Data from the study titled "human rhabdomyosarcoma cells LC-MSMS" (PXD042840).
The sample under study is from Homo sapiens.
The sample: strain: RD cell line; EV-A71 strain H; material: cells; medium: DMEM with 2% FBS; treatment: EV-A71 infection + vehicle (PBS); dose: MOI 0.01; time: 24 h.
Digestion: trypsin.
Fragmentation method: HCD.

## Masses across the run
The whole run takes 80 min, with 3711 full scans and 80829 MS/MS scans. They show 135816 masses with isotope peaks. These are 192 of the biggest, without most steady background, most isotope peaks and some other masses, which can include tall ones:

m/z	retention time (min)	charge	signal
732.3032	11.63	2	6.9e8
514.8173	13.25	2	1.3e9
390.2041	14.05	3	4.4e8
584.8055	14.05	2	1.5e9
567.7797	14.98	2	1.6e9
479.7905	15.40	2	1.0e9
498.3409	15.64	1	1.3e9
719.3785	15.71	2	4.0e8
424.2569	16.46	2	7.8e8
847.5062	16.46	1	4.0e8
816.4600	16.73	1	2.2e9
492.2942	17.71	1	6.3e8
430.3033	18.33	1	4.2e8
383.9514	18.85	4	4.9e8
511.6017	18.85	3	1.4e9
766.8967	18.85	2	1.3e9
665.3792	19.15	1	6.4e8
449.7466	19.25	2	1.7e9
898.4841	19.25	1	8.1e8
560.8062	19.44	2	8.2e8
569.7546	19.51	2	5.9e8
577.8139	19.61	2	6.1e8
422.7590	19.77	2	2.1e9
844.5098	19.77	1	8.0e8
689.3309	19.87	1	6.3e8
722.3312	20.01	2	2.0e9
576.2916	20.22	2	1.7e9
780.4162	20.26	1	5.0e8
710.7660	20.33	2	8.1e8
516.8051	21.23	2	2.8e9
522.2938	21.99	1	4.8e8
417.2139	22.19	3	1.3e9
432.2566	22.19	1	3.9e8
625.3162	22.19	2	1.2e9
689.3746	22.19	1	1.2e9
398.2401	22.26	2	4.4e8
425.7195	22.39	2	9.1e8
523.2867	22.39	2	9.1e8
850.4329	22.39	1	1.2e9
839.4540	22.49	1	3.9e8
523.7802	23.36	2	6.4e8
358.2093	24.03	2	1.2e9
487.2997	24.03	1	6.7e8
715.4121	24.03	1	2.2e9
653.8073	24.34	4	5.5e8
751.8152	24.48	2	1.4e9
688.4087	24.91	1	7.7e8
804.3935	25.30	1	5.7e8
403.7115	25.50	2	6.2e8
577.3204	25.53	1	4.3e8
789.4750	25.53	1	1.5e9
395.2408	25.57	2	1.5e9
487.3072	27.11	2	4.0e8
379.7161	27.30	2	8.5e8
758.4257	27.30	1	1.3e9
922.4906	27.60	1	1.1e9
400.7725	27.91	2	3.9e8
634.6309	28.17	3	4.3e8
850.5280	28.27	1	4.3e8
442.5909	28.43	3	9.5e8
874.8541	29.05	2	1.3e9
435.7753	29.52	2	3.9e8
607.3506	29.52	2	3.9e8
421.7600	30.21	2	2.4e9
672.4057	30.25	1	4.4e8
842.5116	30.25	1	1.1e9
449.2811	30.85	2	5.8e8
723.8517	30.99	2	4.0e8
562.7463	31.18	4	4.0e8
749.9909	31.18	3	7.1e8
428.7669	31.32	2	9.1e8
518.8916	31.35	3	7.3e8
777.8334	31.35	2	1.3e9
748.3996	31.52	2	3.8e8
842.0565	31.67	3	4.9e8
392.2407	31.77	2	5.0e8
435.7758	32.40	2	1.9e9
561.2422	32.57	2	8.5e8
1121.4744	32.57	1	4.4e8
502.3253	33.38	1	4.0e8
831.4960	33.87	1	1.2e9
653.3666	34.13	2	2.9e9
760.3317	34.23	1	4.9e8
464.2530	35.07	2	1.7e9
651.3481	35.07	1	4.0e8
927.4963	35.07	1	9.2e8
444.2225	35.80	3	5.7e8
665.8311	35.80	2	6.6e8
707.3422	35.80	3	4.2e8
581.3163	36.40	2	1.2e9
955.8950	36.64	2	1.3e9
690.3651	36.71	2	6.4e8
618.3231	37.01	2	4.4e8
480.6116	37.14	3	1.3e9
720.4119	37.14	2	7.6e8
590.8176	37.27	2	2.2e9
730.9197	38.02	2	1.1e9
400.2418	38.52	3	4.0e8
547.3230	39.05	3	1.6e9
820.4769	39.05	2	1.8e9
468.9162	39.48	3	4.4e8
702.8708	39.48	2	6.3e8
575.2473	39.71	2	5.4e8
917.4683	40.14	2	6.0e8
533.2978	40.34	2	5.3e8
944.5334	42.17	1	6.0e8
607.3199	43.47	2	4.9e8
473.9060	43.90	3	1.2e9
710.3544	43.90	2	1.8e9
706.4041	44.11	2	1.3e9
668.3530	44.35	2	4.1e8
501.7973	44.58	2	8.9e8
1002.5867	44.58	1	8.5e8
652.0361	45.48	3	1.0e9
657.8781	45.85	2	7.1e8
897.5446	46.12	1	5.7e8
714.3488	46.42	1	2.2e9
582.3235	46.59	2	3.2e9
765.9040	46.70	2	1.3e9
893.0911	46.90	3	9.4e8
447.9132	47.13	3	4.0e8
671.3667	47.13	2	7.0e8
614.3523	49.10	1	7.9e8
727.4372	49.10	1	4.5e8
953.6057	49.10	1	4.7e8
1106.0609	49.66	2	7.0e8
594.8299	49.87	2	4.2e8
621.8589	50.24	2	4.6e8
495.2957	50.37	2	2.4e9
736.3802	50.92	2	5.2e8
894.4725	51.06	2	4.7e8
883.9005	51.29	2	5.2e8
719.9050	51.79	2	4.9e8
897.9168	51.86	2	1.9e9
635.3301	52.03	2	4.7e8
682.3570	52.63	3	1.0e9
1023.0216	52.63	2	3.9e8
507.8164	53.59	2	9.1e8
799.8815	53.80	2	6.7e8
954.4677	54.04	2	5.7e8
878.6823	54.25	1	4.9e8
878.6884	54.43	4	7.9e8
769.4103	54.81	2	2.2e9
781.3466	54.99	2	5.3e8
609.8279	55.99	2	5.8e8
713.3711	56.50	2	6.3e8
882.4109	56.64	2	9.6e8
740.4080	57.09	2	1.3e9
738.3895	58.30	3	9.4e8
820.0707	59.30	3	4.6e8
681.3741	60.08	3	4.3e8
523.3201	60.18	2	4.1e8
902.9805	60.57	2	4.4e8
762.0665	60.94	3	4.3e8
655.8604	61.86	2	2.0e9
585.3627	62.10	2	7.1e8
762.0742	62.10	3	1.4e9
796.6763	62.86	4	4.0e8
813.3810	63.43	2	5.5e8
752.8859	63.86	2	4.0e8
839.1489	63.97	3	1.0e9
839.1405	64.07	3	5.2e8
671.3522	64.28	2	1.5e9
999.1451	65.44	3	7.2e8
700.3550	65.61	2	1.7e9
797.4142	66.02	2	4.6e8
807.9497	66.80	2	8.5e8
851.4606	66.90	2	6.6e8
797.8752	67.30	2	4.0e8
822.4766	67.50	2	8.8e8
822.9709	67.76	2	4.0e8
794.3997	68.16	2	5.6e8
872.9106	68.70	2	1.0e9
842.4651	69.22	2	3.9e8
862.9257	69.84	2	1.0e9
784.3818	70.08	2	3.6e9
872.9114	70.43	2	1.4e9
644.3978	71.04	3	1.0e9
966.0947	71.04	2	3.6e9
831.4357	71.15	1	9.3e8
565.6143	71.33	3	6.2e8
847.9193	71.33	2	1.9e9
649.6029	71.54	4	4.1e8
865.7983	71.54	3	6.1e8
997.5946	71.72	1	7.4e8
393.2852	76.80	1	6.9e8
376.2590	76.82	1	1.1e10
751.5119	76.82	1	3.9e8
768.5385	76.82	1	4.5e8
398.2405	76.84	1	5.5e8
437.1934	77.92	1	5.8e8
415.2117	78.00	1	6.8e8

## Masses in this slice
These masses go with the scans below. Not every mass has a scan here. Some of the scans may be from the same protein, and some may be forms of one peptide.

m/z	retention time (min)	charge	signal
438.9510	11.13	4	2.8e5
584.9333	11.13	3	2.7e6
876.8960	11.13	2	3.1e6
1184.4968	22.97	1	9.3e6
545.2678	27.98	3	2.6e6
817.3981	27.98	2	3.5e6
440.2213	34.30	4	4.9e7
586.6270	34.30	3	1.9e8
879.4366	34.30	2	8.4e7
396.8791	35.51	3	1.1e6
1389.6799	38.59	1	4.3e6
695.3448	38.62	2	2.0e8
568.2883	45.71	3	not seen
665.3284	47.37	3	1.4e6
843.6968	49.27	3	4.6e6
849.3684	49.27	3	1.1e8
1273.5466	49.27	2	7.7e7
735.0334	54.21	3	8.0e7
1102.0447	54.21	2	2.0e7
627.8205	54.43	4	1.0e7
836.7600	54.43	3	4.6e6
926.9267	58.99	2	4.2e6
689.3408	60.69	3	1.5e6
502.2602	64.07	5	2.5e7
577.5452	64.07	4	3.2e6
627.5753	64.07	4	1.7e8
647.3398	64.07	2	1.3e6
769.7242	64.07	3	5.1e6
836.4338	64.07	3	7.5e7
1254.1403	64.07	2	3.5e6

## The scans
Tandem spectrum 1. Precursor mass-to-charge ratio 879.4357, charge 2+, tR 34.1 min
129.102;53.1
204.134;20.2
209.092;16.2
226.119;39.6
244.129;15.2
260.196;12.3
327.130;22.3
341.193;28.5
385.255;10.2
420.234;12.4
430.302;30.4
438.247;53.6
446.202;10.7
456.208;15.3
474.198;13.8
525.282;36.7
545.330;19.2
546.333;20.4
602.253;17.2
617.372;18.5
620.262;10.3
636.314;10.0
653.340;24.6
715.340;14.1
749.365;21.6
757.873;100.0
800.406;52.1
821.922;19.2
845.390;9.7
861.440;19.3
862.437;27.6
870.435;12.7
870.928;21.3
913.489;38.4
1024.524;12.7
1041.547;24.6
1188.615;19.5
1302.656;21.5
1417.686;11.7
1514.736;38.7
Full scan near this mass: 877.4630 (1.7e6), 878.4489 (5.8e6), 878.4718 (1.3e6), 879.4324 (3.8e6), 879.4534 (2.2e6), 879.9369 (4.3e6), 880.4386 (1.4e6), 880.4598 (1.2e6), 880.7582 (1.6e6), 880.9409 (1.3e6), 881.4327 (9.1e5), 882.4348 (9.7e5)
Hits: {"DKPDNFQLFQSPHGK": 0.99}
Protein: Serotransferrin (TF, Q29443, Bos taurus), a common contaminant
Identified fragments: 204.134 is y2, 341.193 is y3, 438.247 is y4, 525.282 is y5, 653.340 is y6, 800.406 is y7, 913.489 is y8, 1041.547 is y9, 1188.615 is y10, 1302.656 is y11, 1514.736 is y13, 757.873 is y13²⁺, 821.922 is y14²⁺, 244.129 is b2, 456.208 is b4, 1417.686 is b12, 129.102 is y1-H2O, 420.234 is y4-H2O, 636.314 is y6-NH3, 1024.524 is y9-NH3, 749.365 is y13-NH3²⁺, 226.119 is b2-H2O, 870.435 is p-H2O²⁺, 870.928 is p-NH3²⁺, 327.130 is int PDN, 474.198 is int PDNF, 715.340 is int PDNFQL

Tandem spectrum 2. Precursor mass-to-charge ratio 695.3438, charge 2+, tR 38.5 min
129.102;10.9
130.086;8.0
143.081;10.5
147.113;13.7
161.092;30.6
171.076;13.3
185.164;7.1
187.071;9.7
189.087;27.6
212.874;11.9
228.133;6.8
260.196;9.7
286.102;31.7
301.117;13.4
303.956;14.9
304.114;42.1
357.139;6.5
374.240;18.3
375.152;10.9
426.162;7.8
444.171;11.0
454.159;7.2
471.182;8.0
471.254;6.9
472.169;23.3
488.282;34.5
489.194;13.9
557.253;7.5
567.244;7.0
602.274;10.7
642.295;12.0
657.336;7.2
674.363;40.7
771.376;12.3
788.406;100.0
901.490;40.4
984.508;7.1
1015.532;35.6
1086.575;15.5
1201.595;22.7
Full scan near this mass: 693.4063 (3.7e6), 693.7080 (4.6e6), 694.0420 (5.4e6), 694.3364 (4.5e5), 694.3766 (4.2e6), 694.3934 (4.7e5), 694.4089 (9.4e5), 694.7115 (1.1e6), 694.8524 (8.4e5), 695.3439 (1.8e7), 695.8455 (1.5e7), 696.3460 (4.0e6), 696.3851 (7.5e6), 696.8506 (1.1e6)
Hits: {"TSDANINWNNLK": 0.99}
Protein: Serotransferrin (TF, Q29443, Bos taurus), a common contaminant
Identified fragments: 147.113 is y1, 260.196 is y2, 374.240 is y3, 488.282 is y4, 674.363 is y5, 788.406 is y6, 901.490 is y7, 1015.532 is y8, 1086.575 is y9, 1201.595 is y10, 189.087 is b2, 304.114 is b3, 375.152 is b4, 489.194 is b5, 602.274 is b6, 129.102 is y1-H2O, 130.086 is y1-NH3, 471.254 is y4-NH3, 657.336 is y5-NH3, 771.376 is y6-NH3, 171.076 is b2-H2O, 286.102 is b3-H2O, 357.139 is b4-H2O, 471.182 is b5-H2O, 472.169 is b5-NH3, 161.092 is a2, 187.071 is int DA, 228.133 is int NI

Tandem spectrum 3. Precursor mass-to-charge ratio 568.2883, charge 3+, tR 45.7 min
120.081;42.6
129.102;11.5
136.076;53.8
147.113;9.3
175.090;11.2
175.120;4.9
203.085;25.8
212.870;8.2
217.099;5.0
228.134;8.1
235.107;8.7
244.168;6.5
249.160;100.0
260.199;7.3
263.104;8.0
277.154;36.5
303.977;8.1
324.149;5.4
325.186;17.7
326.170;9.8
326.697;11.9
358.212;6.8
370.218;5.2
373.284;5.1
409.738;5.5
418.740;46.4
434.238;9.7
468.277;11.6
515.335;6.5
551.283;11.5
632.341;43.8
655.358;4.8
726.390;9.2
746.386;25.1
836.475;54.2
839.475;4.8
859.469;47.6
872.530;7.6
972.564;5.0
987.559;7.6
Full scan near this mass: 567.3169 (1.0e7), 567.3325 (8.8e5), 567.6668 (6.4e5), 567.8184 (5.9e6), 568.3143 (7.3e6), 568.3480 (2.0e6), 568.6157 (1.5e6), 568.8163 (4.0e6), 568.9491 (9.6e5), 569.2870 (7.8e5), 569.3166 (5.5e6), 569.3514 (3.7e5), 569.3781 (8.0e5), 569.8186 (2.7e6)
Hits: {"EC(+57.02)YLAMVPSHAVVAR": 0.60}
Protein: Serotransferrin (TF, Q29443, Bos taurus), a common contaminant, if the peptide is right
Identified fragments: 175.120 is y1, 515.335 is y5, 326.697 is y6²⁺, 370.218 is y7²⁺, 836.475 is y8, 418.740 is y8²⁺, 468.277 is y9²⁺, 409.738 is y8-H2O²⁺, 136.076 is imm(Y)

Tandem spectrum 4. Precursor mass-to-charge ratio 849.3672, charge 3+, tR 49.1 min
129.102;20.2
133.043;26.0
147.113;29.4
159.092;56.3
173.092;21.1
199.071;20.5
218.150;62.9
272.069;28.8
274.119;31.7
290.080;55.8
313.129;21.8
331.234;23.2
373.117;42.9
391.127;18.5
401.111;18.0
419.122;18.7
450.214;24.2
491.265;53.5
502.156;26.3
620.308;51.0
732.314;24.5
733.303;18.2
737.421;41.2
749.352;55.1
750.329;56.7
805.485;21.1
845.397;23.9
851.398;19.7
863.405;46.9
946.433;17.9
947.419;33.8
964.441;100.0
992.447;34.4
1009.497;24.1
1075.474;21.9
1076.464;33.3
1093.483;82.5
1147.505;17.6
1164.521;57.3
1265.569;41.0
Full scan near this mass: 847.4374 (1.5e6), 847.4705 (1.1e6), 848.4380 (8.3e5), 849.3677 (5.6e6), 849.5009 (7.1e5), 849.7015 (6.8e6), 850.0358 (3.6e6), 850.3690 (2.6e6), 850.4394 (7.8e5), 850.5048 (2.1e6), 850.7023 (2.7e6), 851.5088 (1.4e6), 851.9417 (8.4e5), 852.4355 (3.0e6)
Hits: {"WSGFSGGAIEC(+57.02)ETAENTEEC(+57.02)IAK": 0.99}
Protein: Serotransferrin (TF, Q29443, Bos taurus), a common contaminant
Identified fragments: 147.113 is y1, 218.150 is y2, 331.234 is y3, 491.265 is y4, 620.308 is y5, 749.352 is y6, 964.441 is y8, 1093.483 is y9, 1164.521 is y10, 1265.569 is y11, 274.119 is b2, 863.405 is b9, 992.447 is b10, 129.102 is y1-H2O, 946.433 is y8-H2O, 947.419 is y8-NH3, 1075.474 is y9-H2O, 1076.464 is y9-NH3, 1147.505 is y10-NH3, 313.129 is b3-H2O, 732.314 is b8-H2O, 845.397 is b9-H2O, 173.092 is int TA, 272.069 is int EC(+57.02)-H2O, 290.080 is int EC(+57.02), 373.117 is int C(+57.02)ET-H2O, 391.127 is int C(+57.02)ET, 401.111 is int EC(+57.02)E-H2O, 419.122 is int EC(+57.02)E, 133.043 is imm(C(cam)), 159.092 is imm(W)

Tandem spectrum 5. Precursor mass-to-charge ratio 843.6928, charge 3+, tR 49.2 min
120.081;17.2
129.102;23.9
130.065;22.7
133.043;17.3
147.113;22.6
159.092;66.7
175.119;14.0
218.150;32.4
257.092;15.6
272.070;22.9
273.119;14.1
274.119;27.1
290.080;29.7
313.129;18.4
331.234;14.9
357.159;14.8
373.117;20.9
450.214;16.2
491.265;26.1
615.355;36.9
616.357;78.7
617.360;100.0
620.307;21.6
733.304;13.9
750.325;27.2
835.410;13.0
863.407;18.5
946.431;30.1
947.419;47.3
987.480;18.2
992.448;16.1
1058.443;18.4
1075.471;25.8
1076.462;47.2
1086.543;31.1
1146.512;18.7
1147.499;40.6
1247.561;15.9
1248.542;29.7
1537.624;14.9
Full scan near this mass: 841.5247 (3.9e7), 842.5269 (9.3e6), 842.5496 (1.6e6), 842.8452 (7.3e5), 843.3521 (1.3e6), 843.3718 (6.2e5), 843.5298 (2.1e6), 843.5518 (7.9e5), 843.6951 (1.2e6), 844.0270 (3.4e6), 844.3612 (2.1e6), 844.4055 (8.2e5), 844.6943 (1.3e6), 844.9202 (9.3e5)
Compared with scan 4, the neutral mass is about 17.02 Da lighter. Recurring here: that scan's b2, b9, b10, y1, y2, y3, y4 and y5. Moved by the same mass: that scan's y8 to 947.419, y9 to 1076.462, y10 to 1147.499, y11 to 1248.542.
Hits: {"WSGFSGGAIEC(+57.02)ETAEN(-17.03)TEEC(+57.02)IAK": 0.70}
Protein: Serotransferrin (TF, Q29443, Bos taurus), a common contaminant, if the peptide is right
Identified fragments: 147.113 is y1, 218.150 is y2, 331.234 is y3, 491.265 is y4, 620.307 is y5, 947.419 is y8, 1076.462 is y9, 1147.499 is y10, 1248.542 is y11, 1537.624 is y13, 274.119 is b2, 750.325 is b8, 863.407 is b9, 992.448 is b10, 129.102 is y1-H2O, 1058.443 is y9-H2O, 313.129 is b3-H2O, 835.410 is a9, 272.070 is int EC(+57.02)-H2O, 273.119 is int SGGA, 290.080 is int EC(+57.02), 120.081 is imm(F), 133.043 is imm(C(cam)), 159.092 is imm(W)

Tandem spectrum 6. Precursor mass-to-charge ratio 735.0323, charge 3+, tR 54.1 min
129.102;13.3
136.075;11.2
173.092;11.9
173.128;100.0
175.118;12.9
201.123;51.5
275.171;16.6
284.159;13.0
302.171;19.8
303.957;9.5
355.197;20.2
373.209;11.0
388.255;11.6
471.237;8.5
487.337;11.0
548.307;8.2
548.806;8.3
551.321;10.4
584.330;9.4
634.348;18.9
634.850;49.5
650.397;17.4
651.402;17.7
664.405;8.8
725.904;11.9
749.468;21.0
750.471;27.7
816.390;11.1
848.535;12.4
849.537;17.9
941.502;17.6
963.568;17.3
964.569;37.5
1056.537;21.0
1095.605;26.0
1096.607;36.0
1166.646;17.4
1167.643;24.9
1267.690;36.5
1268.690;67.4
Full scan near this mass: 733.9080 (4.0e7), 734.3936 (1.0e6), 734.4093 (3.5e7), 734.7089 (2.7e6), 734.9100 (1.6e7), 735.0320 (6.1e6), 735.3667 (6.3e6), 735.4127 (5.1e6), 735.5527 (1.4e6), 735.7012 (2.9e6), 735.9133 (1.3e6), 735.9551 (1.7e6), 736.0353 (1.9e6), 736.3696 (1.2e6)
Hits: {"IMKGEADAMSLDGGYLYIAGK": 0.90}
Protein: Serotransferrin (TF, Q29443, Bos taurus), a common contaminant
Identified fragments: 275.171 is y3, 388.255 is y4, 551.321 is y5, 664.405 is y6, 941.502 is y9, 1056.537 is y10, 816.390 is b8, 129.102 is y1-H2O, 136.075 is imm(Y)

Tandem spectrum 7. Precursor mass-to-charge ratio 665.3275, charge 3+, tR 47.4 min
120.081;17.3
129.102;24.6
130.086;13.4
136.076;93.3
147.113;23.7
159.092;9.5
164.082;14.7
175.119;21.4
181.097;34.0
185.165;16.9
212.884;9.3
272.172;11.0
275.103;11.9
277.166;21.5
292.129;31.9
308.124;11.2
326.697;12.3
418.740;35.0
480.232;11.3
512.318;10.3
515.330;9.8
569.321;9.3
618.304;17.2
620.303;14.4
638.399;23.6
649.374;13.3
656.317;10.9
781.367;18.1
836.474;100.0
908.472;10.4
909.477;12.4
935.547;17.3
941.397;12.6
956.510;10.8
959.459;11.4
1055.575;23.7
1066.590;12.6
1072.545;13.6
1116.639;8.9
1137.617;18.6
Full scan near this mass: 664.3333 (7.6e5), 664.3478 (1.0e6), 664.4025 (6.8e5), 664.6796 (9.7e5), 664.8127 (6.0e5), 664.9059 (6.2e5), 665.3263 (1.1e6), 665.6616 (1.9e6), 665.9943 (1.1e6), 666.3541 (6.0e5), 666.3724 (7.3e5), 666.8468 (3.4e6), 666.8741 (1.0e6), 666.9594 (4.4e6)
Hits: {"YQEC(+57.02)YLAMVPSHAVVAR": 0.99}
Protein: Serotransferrin (TF, Q29443, Bos taurus), a common contaminant
Identified fragments: 175.119 is y1, 515.330 is y5, 326.697 is y6²⁺, 836.474 is y8, 418.740 is y8²⁺, 935.547 is y9, 1066.590 is y10, 1137.617 is y11, 569.321 is y11²⁺, 292.129 is b2, 275.103 is b2-NH3, 136.076 is imm(Y)

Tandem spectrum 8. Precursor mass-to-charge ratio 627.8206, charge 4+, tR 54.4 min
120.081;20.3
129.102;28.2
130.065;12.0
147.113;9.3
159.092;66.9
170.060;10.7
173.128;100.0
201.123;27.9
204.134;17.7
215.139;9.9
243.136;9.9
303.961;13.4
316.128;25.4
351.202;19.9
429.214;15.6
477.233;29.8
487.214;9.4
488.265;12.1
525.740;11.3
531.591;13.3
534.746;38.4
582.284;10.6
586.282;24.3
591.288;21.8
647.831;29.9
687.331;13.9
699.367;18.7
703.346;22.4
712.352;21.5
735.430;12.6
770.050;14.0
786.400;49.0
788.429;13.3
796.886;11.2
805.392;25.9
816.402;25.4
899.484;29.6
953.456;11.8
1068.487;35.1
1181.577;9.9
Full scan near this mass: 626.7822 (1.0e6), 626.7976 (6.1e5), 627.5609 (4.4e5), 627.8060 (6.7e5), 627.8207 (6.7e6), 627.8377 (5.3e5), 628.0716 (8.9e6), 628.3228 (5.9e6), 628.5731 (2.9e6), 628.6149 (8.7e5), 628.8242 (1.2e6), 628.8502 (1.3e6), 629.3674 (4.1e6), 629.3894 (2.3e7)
Hits: {"TVGGKEDVIWELLN(+0.98)HAQEHFGK": 0.99}
Protein: Serotransferrin (TF, Q29443, Bos taurus), a common contaminant
Identified fragments: 147.113 is y1, 204.134 is y2, 351.202 is y3, 488.265 is y4, 816.402 is y7, 953.456 is y8, 477.233 is y8²⁺, 1068.487 is y9, 534.746 is y9²⁺, 1181.577 is y10, 591.288 is y10²⁺, 647.831 is y11²⁺, 712.352 is y12²⁺, 805.392 is y13²⁺, 770.050 is y20³⁺, 201.123 is b2, 687.331 is b7, 786.400 is b8, 899.484 is b9, 129.102 is y1-H2O, 525.740 is y9-H2O²⁺, 582.284 is y10-H2O²⁺, 703.346 is y12-H2O²⁺, 796.886 is y13-NH3²⁺, 173.128 is a2, 215.139 is int EL-CO, 243.136 is int EL, 316.128 is int WE, 429.214 is int IWE, 120.081 is imm(F), 159.092 is imm(W)

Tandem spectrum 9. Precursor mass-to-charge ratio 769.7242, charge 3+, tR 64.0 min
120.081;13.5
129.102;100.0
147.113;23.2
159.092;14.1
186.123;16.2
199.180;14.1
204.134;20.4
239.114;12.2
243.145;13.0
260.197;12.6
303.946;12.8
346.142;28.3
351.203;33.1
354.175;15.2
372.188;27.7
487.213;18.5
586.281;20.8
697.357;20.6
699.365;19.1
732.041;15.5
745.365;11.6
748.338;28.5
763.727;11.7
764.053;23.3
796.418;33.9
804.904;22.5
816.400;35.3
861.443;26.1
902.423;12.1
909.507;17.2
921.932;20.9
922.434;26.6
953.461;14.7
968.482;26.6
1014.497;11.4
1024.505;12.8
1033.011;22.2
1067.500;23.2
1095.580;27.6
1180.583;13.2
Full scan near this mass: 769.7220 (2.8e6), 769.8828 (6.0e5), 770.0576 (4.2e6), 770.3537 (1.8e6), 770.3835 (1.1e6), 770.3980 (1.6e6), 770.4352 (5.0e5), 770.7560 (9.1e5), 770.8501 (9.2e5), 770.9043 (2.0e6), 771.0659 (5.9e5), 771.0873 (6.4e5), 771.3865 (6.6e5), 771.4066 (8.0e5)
Relative to scan 8, this peptide measures about 201.10 Da lighter. Shared peaks include that scan's y1, y2, y3, y7 and y8.
Hits: {"GGKEDVIWELLNHAQEHFGK": 0.99}
Protein: Serotransferrin (TF, Q29443, Bos taurus), a common contaminant
Identified fragments: 147.113 is y1, 204.134 is y2, 351.203 is y3, 745.365 is y6, 816.400 is y7, 953.461 is y8, 1067.500 is y9, 1180.583 is y10, 804.904 is y13²⁺, 861.443 is y14²⁺, 968.482 is y16²⁺, 1033.011 is y17²⁺, 243.145 is b3, 372.188 is b4, 487.213 is b5, 586.281 is b6, 699.365 is b7, 1014.497 is b9, 129.102 is y1-H2O, 186.123 is y2-H2O, 1024.505 is y17-NH3²⁺, 354.175 is b4-H2O, 763.727 is p-H2O³⁺, 764.053 is p-NH3³⁺, 120.081 is imm(F), 159.092 is imm(W)

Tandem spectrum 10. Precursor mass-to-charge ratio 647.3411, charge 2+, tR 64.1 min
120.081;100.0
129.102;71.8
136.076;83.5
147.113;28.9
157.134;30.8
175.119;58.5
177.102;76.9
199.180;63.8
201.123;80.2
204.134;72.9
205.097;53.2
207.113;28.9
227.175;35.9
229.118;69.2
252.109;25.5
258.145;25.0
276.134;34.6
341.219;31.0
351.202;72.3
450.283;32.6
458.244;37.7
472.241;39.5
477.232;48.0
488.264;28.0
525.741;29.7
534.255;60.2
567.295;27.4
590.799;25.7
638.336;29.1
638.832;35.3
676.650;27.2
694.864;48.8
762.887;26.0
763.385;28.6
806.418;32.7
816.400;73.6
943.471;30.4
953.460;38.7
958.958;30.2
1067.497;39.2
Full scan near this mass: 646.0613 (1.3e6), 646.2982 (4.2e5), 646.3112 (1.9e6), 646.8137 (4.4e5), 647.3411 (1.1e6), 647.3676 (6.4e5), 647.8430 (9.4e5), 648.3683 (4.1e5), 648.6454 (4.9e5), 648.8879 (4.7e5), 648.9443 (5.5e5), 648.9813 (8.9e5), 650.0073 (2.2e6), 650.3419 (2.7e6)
Compared with scan 9, the neutral mass is about 1013.48 Da lighter. The two peak together, so the shorter may have broken off the longer in the ion source. Shared peaks include scan 9's y1, y2, y3, y7, y8 and y9.
Hits: {"LLNHAQEHFGK": 0.99}
Protein: Serotransferrin (TF, Q29443, Bos taurus), a common contaminant
Identified fragments: 147.113 is y1, 204.134 is y2, 351.202 is y3, 488.264 is y4, 816.400 is y7, 953.460 is y8, 477.232 is y8²⁺, 1067.497 is y9, 534.255 is y9²⁺, 590.799 is y10²⁺, 227.175 is b2, 341.219 is b3, 806.418 is b7, 943.471 is b8, 472.241 is b8²⁺, 129.102 is y1-H2O, 525.741 is y9-NH3²⁺, 199.180 is a2, 638.336 is p-H2O²⁺, 638.832 is p-NH3²⁺, 177.102 is int FG-CO, 205.097 is int FG, 252.109 is int NH, 120.081 is imm(F)

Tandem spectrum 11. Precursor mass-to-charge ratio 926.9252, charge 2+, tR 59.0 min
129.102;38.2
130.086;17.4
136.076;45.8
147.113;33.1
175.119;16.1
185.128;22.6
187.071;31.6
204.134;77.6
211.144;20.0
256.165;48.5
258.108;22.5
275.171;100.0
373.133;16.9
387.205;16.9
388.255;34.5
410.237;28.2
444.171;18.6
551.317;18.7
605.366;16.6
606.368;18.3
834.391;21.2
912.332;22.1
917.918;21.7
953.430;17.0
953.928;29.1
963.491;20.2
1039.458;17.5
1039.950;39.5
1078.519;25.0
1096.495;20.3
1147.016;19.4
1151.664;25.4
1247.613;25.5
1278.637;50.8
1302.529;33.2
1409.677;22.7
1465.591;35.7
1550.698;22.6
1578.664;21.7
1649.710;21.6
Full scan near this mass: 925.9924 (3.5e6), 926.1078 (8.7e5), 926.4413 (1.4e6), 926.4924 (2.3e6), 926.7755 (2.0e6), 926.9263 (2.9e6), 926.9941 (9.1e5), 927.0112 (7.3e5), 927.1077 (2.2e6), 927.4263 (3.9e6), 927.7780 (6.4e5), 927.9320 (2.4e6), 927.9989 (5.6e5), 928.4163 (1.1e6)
Relative to scan 6, the neutral mass is about 350.24 Da lighter. Recurring here: that scan's y3, y4 and y5.
Hits: {"GEADAMSLDGGYLYIAGK plus a sodium ion in place of a proton (+21.982 Da), site not determined": 0.90}
Protein: Serotransferrin (TF, Q29443, Bos taurus), a common contaminant
Identified fragments: 147.113 is y1, 204.134 is y2, 275.171 is y3, 388.255 is y4, 551.317 is y5, 1078.519 is y10, 1278.637 is y12, 1409.677 is y13, 187.071 is b2, 258.108 is b3, 373.133 is b4, 444.171 is b5, 912.332 is b9, 1302.529 is b13, 1465.591 is b14, 1578.664 is b15, 1649.710 is b16, 129.102 is y1-H2O, 130.086 is y1-NH3, 917.918 is p-H2O²⁺, 185.128 is int IA, 136.076 is imm(Y)

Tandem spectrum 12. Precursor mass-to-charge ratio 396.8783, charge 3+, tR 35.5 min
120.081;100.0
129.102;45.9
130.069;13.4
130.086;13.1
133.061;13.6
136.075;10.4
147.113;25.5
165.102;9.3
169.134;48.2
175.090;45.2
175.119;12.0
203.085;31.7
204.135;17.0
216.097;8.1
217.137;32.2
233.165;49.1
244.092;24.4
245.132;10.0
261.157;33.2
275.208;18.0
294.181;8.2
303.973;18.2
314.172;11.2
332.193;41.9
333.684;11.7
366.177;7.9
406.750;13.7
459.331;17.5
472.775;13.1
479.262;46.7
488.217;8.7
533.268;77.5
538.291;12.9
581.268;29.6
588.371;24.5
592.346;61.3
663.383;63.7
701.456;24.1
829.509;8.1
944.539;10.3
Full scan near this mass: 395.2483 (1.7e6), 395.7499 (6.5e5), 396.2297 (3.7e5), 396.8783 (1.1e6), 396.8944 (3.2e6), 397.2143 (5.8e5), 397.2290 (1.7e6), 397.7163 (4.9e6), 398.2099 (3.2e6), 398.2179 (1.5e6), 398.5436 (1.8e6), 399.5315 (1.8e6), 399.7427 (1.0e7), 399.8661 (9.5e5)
Hits: no confident match

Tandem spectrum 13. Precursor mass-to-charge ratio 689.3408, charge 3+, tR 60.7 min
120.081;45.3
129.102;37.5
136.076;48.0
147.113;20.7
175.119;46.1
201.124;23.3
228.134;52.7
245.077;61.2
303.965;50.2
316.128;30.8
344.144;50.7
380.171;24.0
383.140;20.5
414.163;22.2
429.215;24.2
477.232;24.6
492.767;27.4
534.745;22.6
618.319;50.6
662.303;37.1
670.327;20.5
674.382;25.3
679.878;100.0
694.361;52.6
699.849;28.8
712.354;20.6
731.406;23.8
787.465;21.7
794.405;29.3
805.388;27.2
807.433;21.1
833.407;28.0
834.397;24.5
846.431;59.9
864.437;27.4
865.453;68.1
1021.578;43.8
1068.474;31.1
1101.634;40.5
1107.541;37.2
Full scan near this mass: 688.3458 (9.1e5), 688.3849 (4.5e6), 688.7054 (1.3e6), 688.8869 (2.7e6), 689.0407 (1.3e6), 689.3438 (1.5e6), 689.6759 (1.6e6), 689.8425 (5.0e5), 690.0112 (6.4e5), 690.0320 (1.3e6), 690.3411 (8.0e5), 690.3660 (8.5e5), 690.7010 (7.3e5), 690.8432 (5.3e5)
Relative to scan 8, this peptide measures about 442.25 Da lighter. Shared peaks include scan 8's y1, y8²⁺, y9, y9²⁺, y12²⁺ and y13²⁺. Moved by the same mass: that scan's b7 to 245.077 (b2 here), b8 to 344.144 (b3 here).
Hits: {"EDVIWELLN(+0.98)HAQEHFGK": 0.85}
Protein: Serotransferrin (TF, Q29443, Bos taurus), a common contaminant
Identified fragments: 147.113 is y1, 477.232 is y8²⁺, 1068.474 is y9, 534.745 is y9²⁺, 712.354 is y12²⁺, 805.388 is y13²⁺, 245.077 is b2, 344.144 is b3, 129.102 is y1-H2O, 429.215 is int IWE, 120.081 is imm(F)

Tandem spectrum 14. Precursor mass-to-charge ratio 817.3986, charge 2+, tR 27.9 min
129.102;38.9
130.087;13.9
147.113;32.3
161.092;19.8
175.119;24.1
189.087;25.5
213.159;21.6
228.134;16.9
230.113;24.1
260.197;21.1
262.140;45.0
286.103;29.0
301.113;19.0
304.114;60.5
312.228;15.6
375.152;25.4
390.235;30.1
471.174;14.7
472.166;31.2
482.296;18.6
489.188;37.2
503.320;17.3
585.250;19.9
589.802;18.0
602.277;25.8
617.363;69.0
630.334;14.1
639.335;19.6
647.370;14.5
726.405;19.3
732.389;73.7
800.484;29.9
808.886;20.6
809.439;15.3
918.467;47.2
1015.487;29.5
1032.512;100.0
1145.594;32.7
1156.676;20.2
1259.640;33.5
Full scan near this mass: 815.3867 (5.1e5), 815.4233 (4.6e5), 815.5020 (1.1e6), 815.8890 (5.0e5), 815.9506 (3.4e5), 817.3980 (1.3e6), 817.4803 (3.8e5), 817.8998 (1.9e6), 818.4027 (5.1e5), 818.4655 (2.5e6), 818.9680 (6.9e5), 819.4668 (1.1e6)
Compared with scan 2, the neutral mass is about 244.11 Da heavier. Shared peaks include that scan's b2, b3, b4, b6 and y1. Moved by the same mass: that scan's y4 to 732.389 (y6 here), y5 to 918.467 (y7 here), y6 to 1032.512 (y8 here), y7 to 1145.594 (y9 here), y8 to 1259.640 (y10 here).
Hits: {"TSDANINWN(+0.98)NLKDK": 0.95, "TSDANINWNN(+0.98)LKDK": 0.05}
Protein: Serotransferrin (TF, Q29443, Bos taurus), a common contaminant
Identified fragments (best match): 147.113 is y1, 262.140 is y2, 390.235 is y3, 503.320 is y4, 617.363 is y5, 732.389 is y6, 918.467 is y7, 1032.512 is y8, 1145.594 is y9, 1259.640 is y10, 189.087 is b2, 304.114 is b3, 375.152 is b4, 602.277 is b6, 129.102 is y1-H2O, 130.087 is y1-NH3, 1015.487 is y8-NH3, 286.103 is b3-H2O, 472.166 is b5-NH3, 585.250 is b6-NH3, 161.092 is a2, 808.886 is p-NH3²⁺, 228.134 is int NI, 301.113 is int DAN

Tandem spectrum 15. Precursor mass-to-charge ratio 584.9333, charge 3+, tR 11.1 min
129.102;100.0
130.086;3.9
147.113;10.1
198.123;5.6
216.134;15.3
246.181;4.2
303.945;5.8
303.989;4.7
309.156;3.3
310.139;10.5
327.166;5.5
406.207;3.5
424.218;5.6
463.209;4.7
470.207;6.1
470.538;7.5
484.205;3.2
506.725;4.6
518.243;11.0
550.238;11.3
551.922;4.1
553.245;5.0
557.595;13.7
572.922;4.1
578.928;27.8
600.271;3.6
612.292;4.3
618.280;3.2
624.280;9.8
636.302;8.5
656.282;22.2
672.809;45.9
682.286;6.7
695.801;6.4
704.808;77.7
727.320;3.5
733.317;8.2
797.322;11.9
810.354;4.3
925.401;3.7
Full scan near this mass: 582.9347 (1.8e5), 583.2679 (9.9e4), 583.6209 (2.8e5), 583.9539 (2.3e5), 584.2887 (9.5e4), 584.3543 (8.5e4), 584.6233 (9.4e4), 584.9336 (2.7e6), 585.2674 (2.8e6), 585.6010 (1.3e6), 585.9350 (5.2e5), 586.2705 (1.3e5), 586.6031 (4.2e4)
Hits: {"ESKPPDSSKDEC(+57.02)M(+15.99)VK": 0.99}
Protein: Serotransferrin (TF, Q29443, Bos taurus), a common contaminant
Identified fragments: 147.113 is y1, 246.181 is y2, 553.245 is y4, 682.286 is y5, 797.322 is y6, 925.401 is y7, 463.209 is y7²⁺, 506.725 is y8²⁺, 550.238 is y9²⁺, 656.282 is y11²⁺, 704.808 is y12²⁺, 470.207 is y12³⁺, 129.102 is y1-H2O, 130.086 is y1-NH3, 733.317 is y6-CH4SO, 518.243 is y9-CH4SO²⁺, 624.280 is y11-CH4SO²⁺, 672.809 is y12-CH4SO²⁺, 695.801 is y12-H2O²⁺, 327.166 is b3-H2O, 424.218 is b4-H2O, 636.302 is b6-H2O, 810.354 is b8-H2O, 578.928 is p-H2O³⁺, 198.123 is int SK-H2O, 216.134 is int SK, 310.139 is int PPD, 484.205 is int PPDSS, 470.538 is y12³⁺+i

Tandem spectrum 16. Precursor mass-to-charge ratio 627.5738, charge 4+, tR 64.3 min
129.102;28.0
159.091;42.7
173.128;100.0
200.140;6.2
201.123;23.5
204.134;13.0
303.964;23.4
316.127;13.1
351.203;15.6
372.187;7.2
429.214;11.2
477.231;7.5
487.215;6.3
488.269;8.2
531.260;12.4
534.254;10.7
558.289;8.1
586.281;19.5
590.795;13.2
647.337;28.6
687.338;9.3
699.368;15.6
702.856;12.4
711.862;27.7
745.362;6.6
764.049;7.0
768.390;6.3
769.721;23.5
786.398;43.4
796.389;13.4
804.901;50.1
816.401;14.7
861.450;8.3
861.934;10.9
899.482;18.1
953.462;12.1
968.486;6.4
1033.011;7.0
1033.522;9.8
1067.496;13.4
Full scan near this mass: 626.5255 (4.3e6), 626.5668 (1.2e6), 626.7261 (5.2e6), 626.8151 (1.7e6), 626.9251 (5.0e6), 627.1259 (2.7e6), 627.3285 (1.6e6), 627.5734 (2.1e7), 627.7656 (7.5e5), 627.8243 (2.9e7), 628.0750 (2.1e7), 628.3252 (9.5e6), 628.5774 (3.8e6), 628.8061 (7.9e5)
Against scan 8, this peptide measures about 0.99 Da lighter. Recurring here: that scan's b7, b8, b9, y2, y3, y7, y8 and y8²⁺. Moved by the same mass, divided by the ion's charge: that scan's y9 to 1067.496, y9²⁺ to 534.254, y10²⁺ to 590.795, y11²⁺ to 647.337, y12²⁺ to 711.862.
Hits: {"TVGGKEDVIWELLNHAQEHFGK": 0.99}
Protein: Serotransferrin (TF, Q29443, Bos taurus), a common contaminant
Identified fragments: 204.134 is y2, 351.203 is y3, 745.362 is y6, 816.401 is y7, 953.462 is y8, 477.231 is y8²⁺, 1067.496 is y9, 534.254 is y9²⁺, 590.795 is y10²⁺, 647.337 is y11²⁺, 711.862 is y12²⁺, 804.901 is y13²⁺, 861.450 is y14²⁺, 968.486 is y16²⁺, 1033.011 is y17²⁺, 769.721 is y20³⁺, 201.123 is b2, 687.338 is b7, 786.398 is b8, 899.482 is b9, 129.102 is y1-H2O, 702.856 is y12-H2O²⁺, 796.389 is y13-NH3²⁺, 768.390 is b8-H2O, 173.128 is a2, 316.127 is int WE, 372.187 is int GGKE, 429.214 is int IWE, 159.091 is imm(W), 1033.522 is y17²⁺+i

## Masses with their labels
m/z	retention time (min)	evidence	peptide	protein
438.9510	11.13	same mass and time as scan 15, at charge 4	ESKPPDSSKDEC(+57.02)M(+15.99)VK	TF of Bos taurus, a contaminant
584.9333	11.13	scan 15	ESKPPDSSKDEC(+57.02)M(+15.99)VK	TF of Bos taurus, a contaminant
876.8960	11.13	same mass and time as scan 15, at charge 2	ESKPPDSSKDEC(+57.02)M(+15.99)VK	TF of Bos taurus, a contaminant
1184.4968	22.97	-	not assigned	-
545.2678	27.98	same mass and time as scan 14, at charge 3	TSDANINWN(+0.98)NLKDK (site uncertain)	TF of Bos taurus, a contaminant
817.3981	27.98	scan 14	TSDANINWN(+0.98)NLKDK (site uncertain)	TF of Bos taurus, a contaminant
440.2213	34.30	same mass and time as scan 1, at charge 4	DKPDNFQLFQSPHGK	TF of Bos taurus, a contaminant
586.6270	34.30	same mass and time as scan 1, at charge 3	DKPDNFQLFQSPHGK	TF of Bos taurus, a contaminant
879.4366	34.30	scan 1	DKPDNFQLFQSPHGK	TF of Bos taurus, a contaminant
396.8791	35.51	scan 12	not assigned	-
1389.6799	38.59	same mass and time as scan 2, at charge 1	TSDANINWNNLK	TF of Bos taurus, a contaminant
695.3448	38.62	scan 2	TSDANINWNNLK	TF of Bos taurus, a contaminant
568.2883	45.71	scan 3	EC(+57.02)YLAMVPSHAVVAR (uncertain)	TF of Bos taurus, a contaminant, if the peptide is right
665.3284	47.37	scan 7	YQEC(+57.02)YLAMVPSHAVVAR	TF of Bos taurus, a contaminant
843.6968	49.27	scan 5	WSGFSGGAIEC(+57.02)ETAEN(-17.03)TEEC(+57.02)IAK (uncertain)	TF of Bos taurus, a contaminant, if the peptide is right
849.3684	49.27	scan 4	WSGFSGGAIEC(+57.02)ETAENTEEC(+57.02)IAK	TF of Bos taurus, a contaminant
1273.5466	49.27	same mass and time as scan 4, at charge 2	WSGFSGGAIEC(+57.02)ETAENTEEC(+57.02)IAK	TF of Bos taurus, a contaminant
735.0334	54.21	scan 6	IMKGEADAMSLDGGYLYIAGK	TF of Bos taurus, a contaminant
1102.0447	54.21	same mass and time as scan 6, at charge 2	IMKGEADAMSLDGGYLYIAGK	TF of Bos taurus, a contaminant
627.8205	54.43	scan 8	TVGGKEDVIWELLN(+0.98)HAQEHFGK	TF of Bos taurus, a contaminant
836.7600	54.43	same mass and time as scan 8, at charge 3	TVGGKEDVIWELLN(+0.98)HAQEHFGK	TF of Bos taurus, a contaminant
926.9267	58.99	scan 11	GEADAMSLDGGYLYIAGK with a sodium ion in place of a proton (+21.982 Da) (unlocalised)	TF of Bos taurus, a contaminant
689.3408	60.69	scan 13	EDVIWELLN(+0.98)HAQEHFGK	TF of Bos taurus, a contaminant
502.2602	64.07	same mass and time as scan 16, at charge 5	TVGGKEDVIWELLNHAQEHFGK	TF of Bos taurus, a contaminant
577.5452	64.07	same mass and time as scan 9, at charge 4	GGKEDVIWELLNHAQEHFGK	TF of Bos taurus, a contaminant
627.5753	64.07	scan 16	TVGGKEDVIWELLNHAQEHFGK	TF of Bos taurus, a contaminant
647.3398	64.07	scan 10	LLNHAQEHFGK	TF of Bos taurus, a contaminant
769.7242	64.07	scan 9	GGKEDVIWELLNHAQEHFGK	TF of Bos taurus, a contaminant
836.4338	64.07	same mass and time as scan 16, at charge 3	TVGGKEDVIWELLNHAQEHFGK	TF of Bos taurus, a contaminant
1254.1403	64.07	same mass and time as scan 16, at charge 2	TVGGKEDVIWELLNHAQEHFGK	TF of Bos taurus, a contaminant

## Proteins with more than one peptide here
- Scans 1, 2, 4, 6, 7, 8, 9, 10, 11, 13, 14, 15 and 16: 12 peptides of Serotransferrin (TF, Q29443, Bos taurus), a common contaminant. These scans cover residues 261-314, 351-365, 380-423 and 457-470 of its 704 residues. Scans 3 and 5 may belong here too.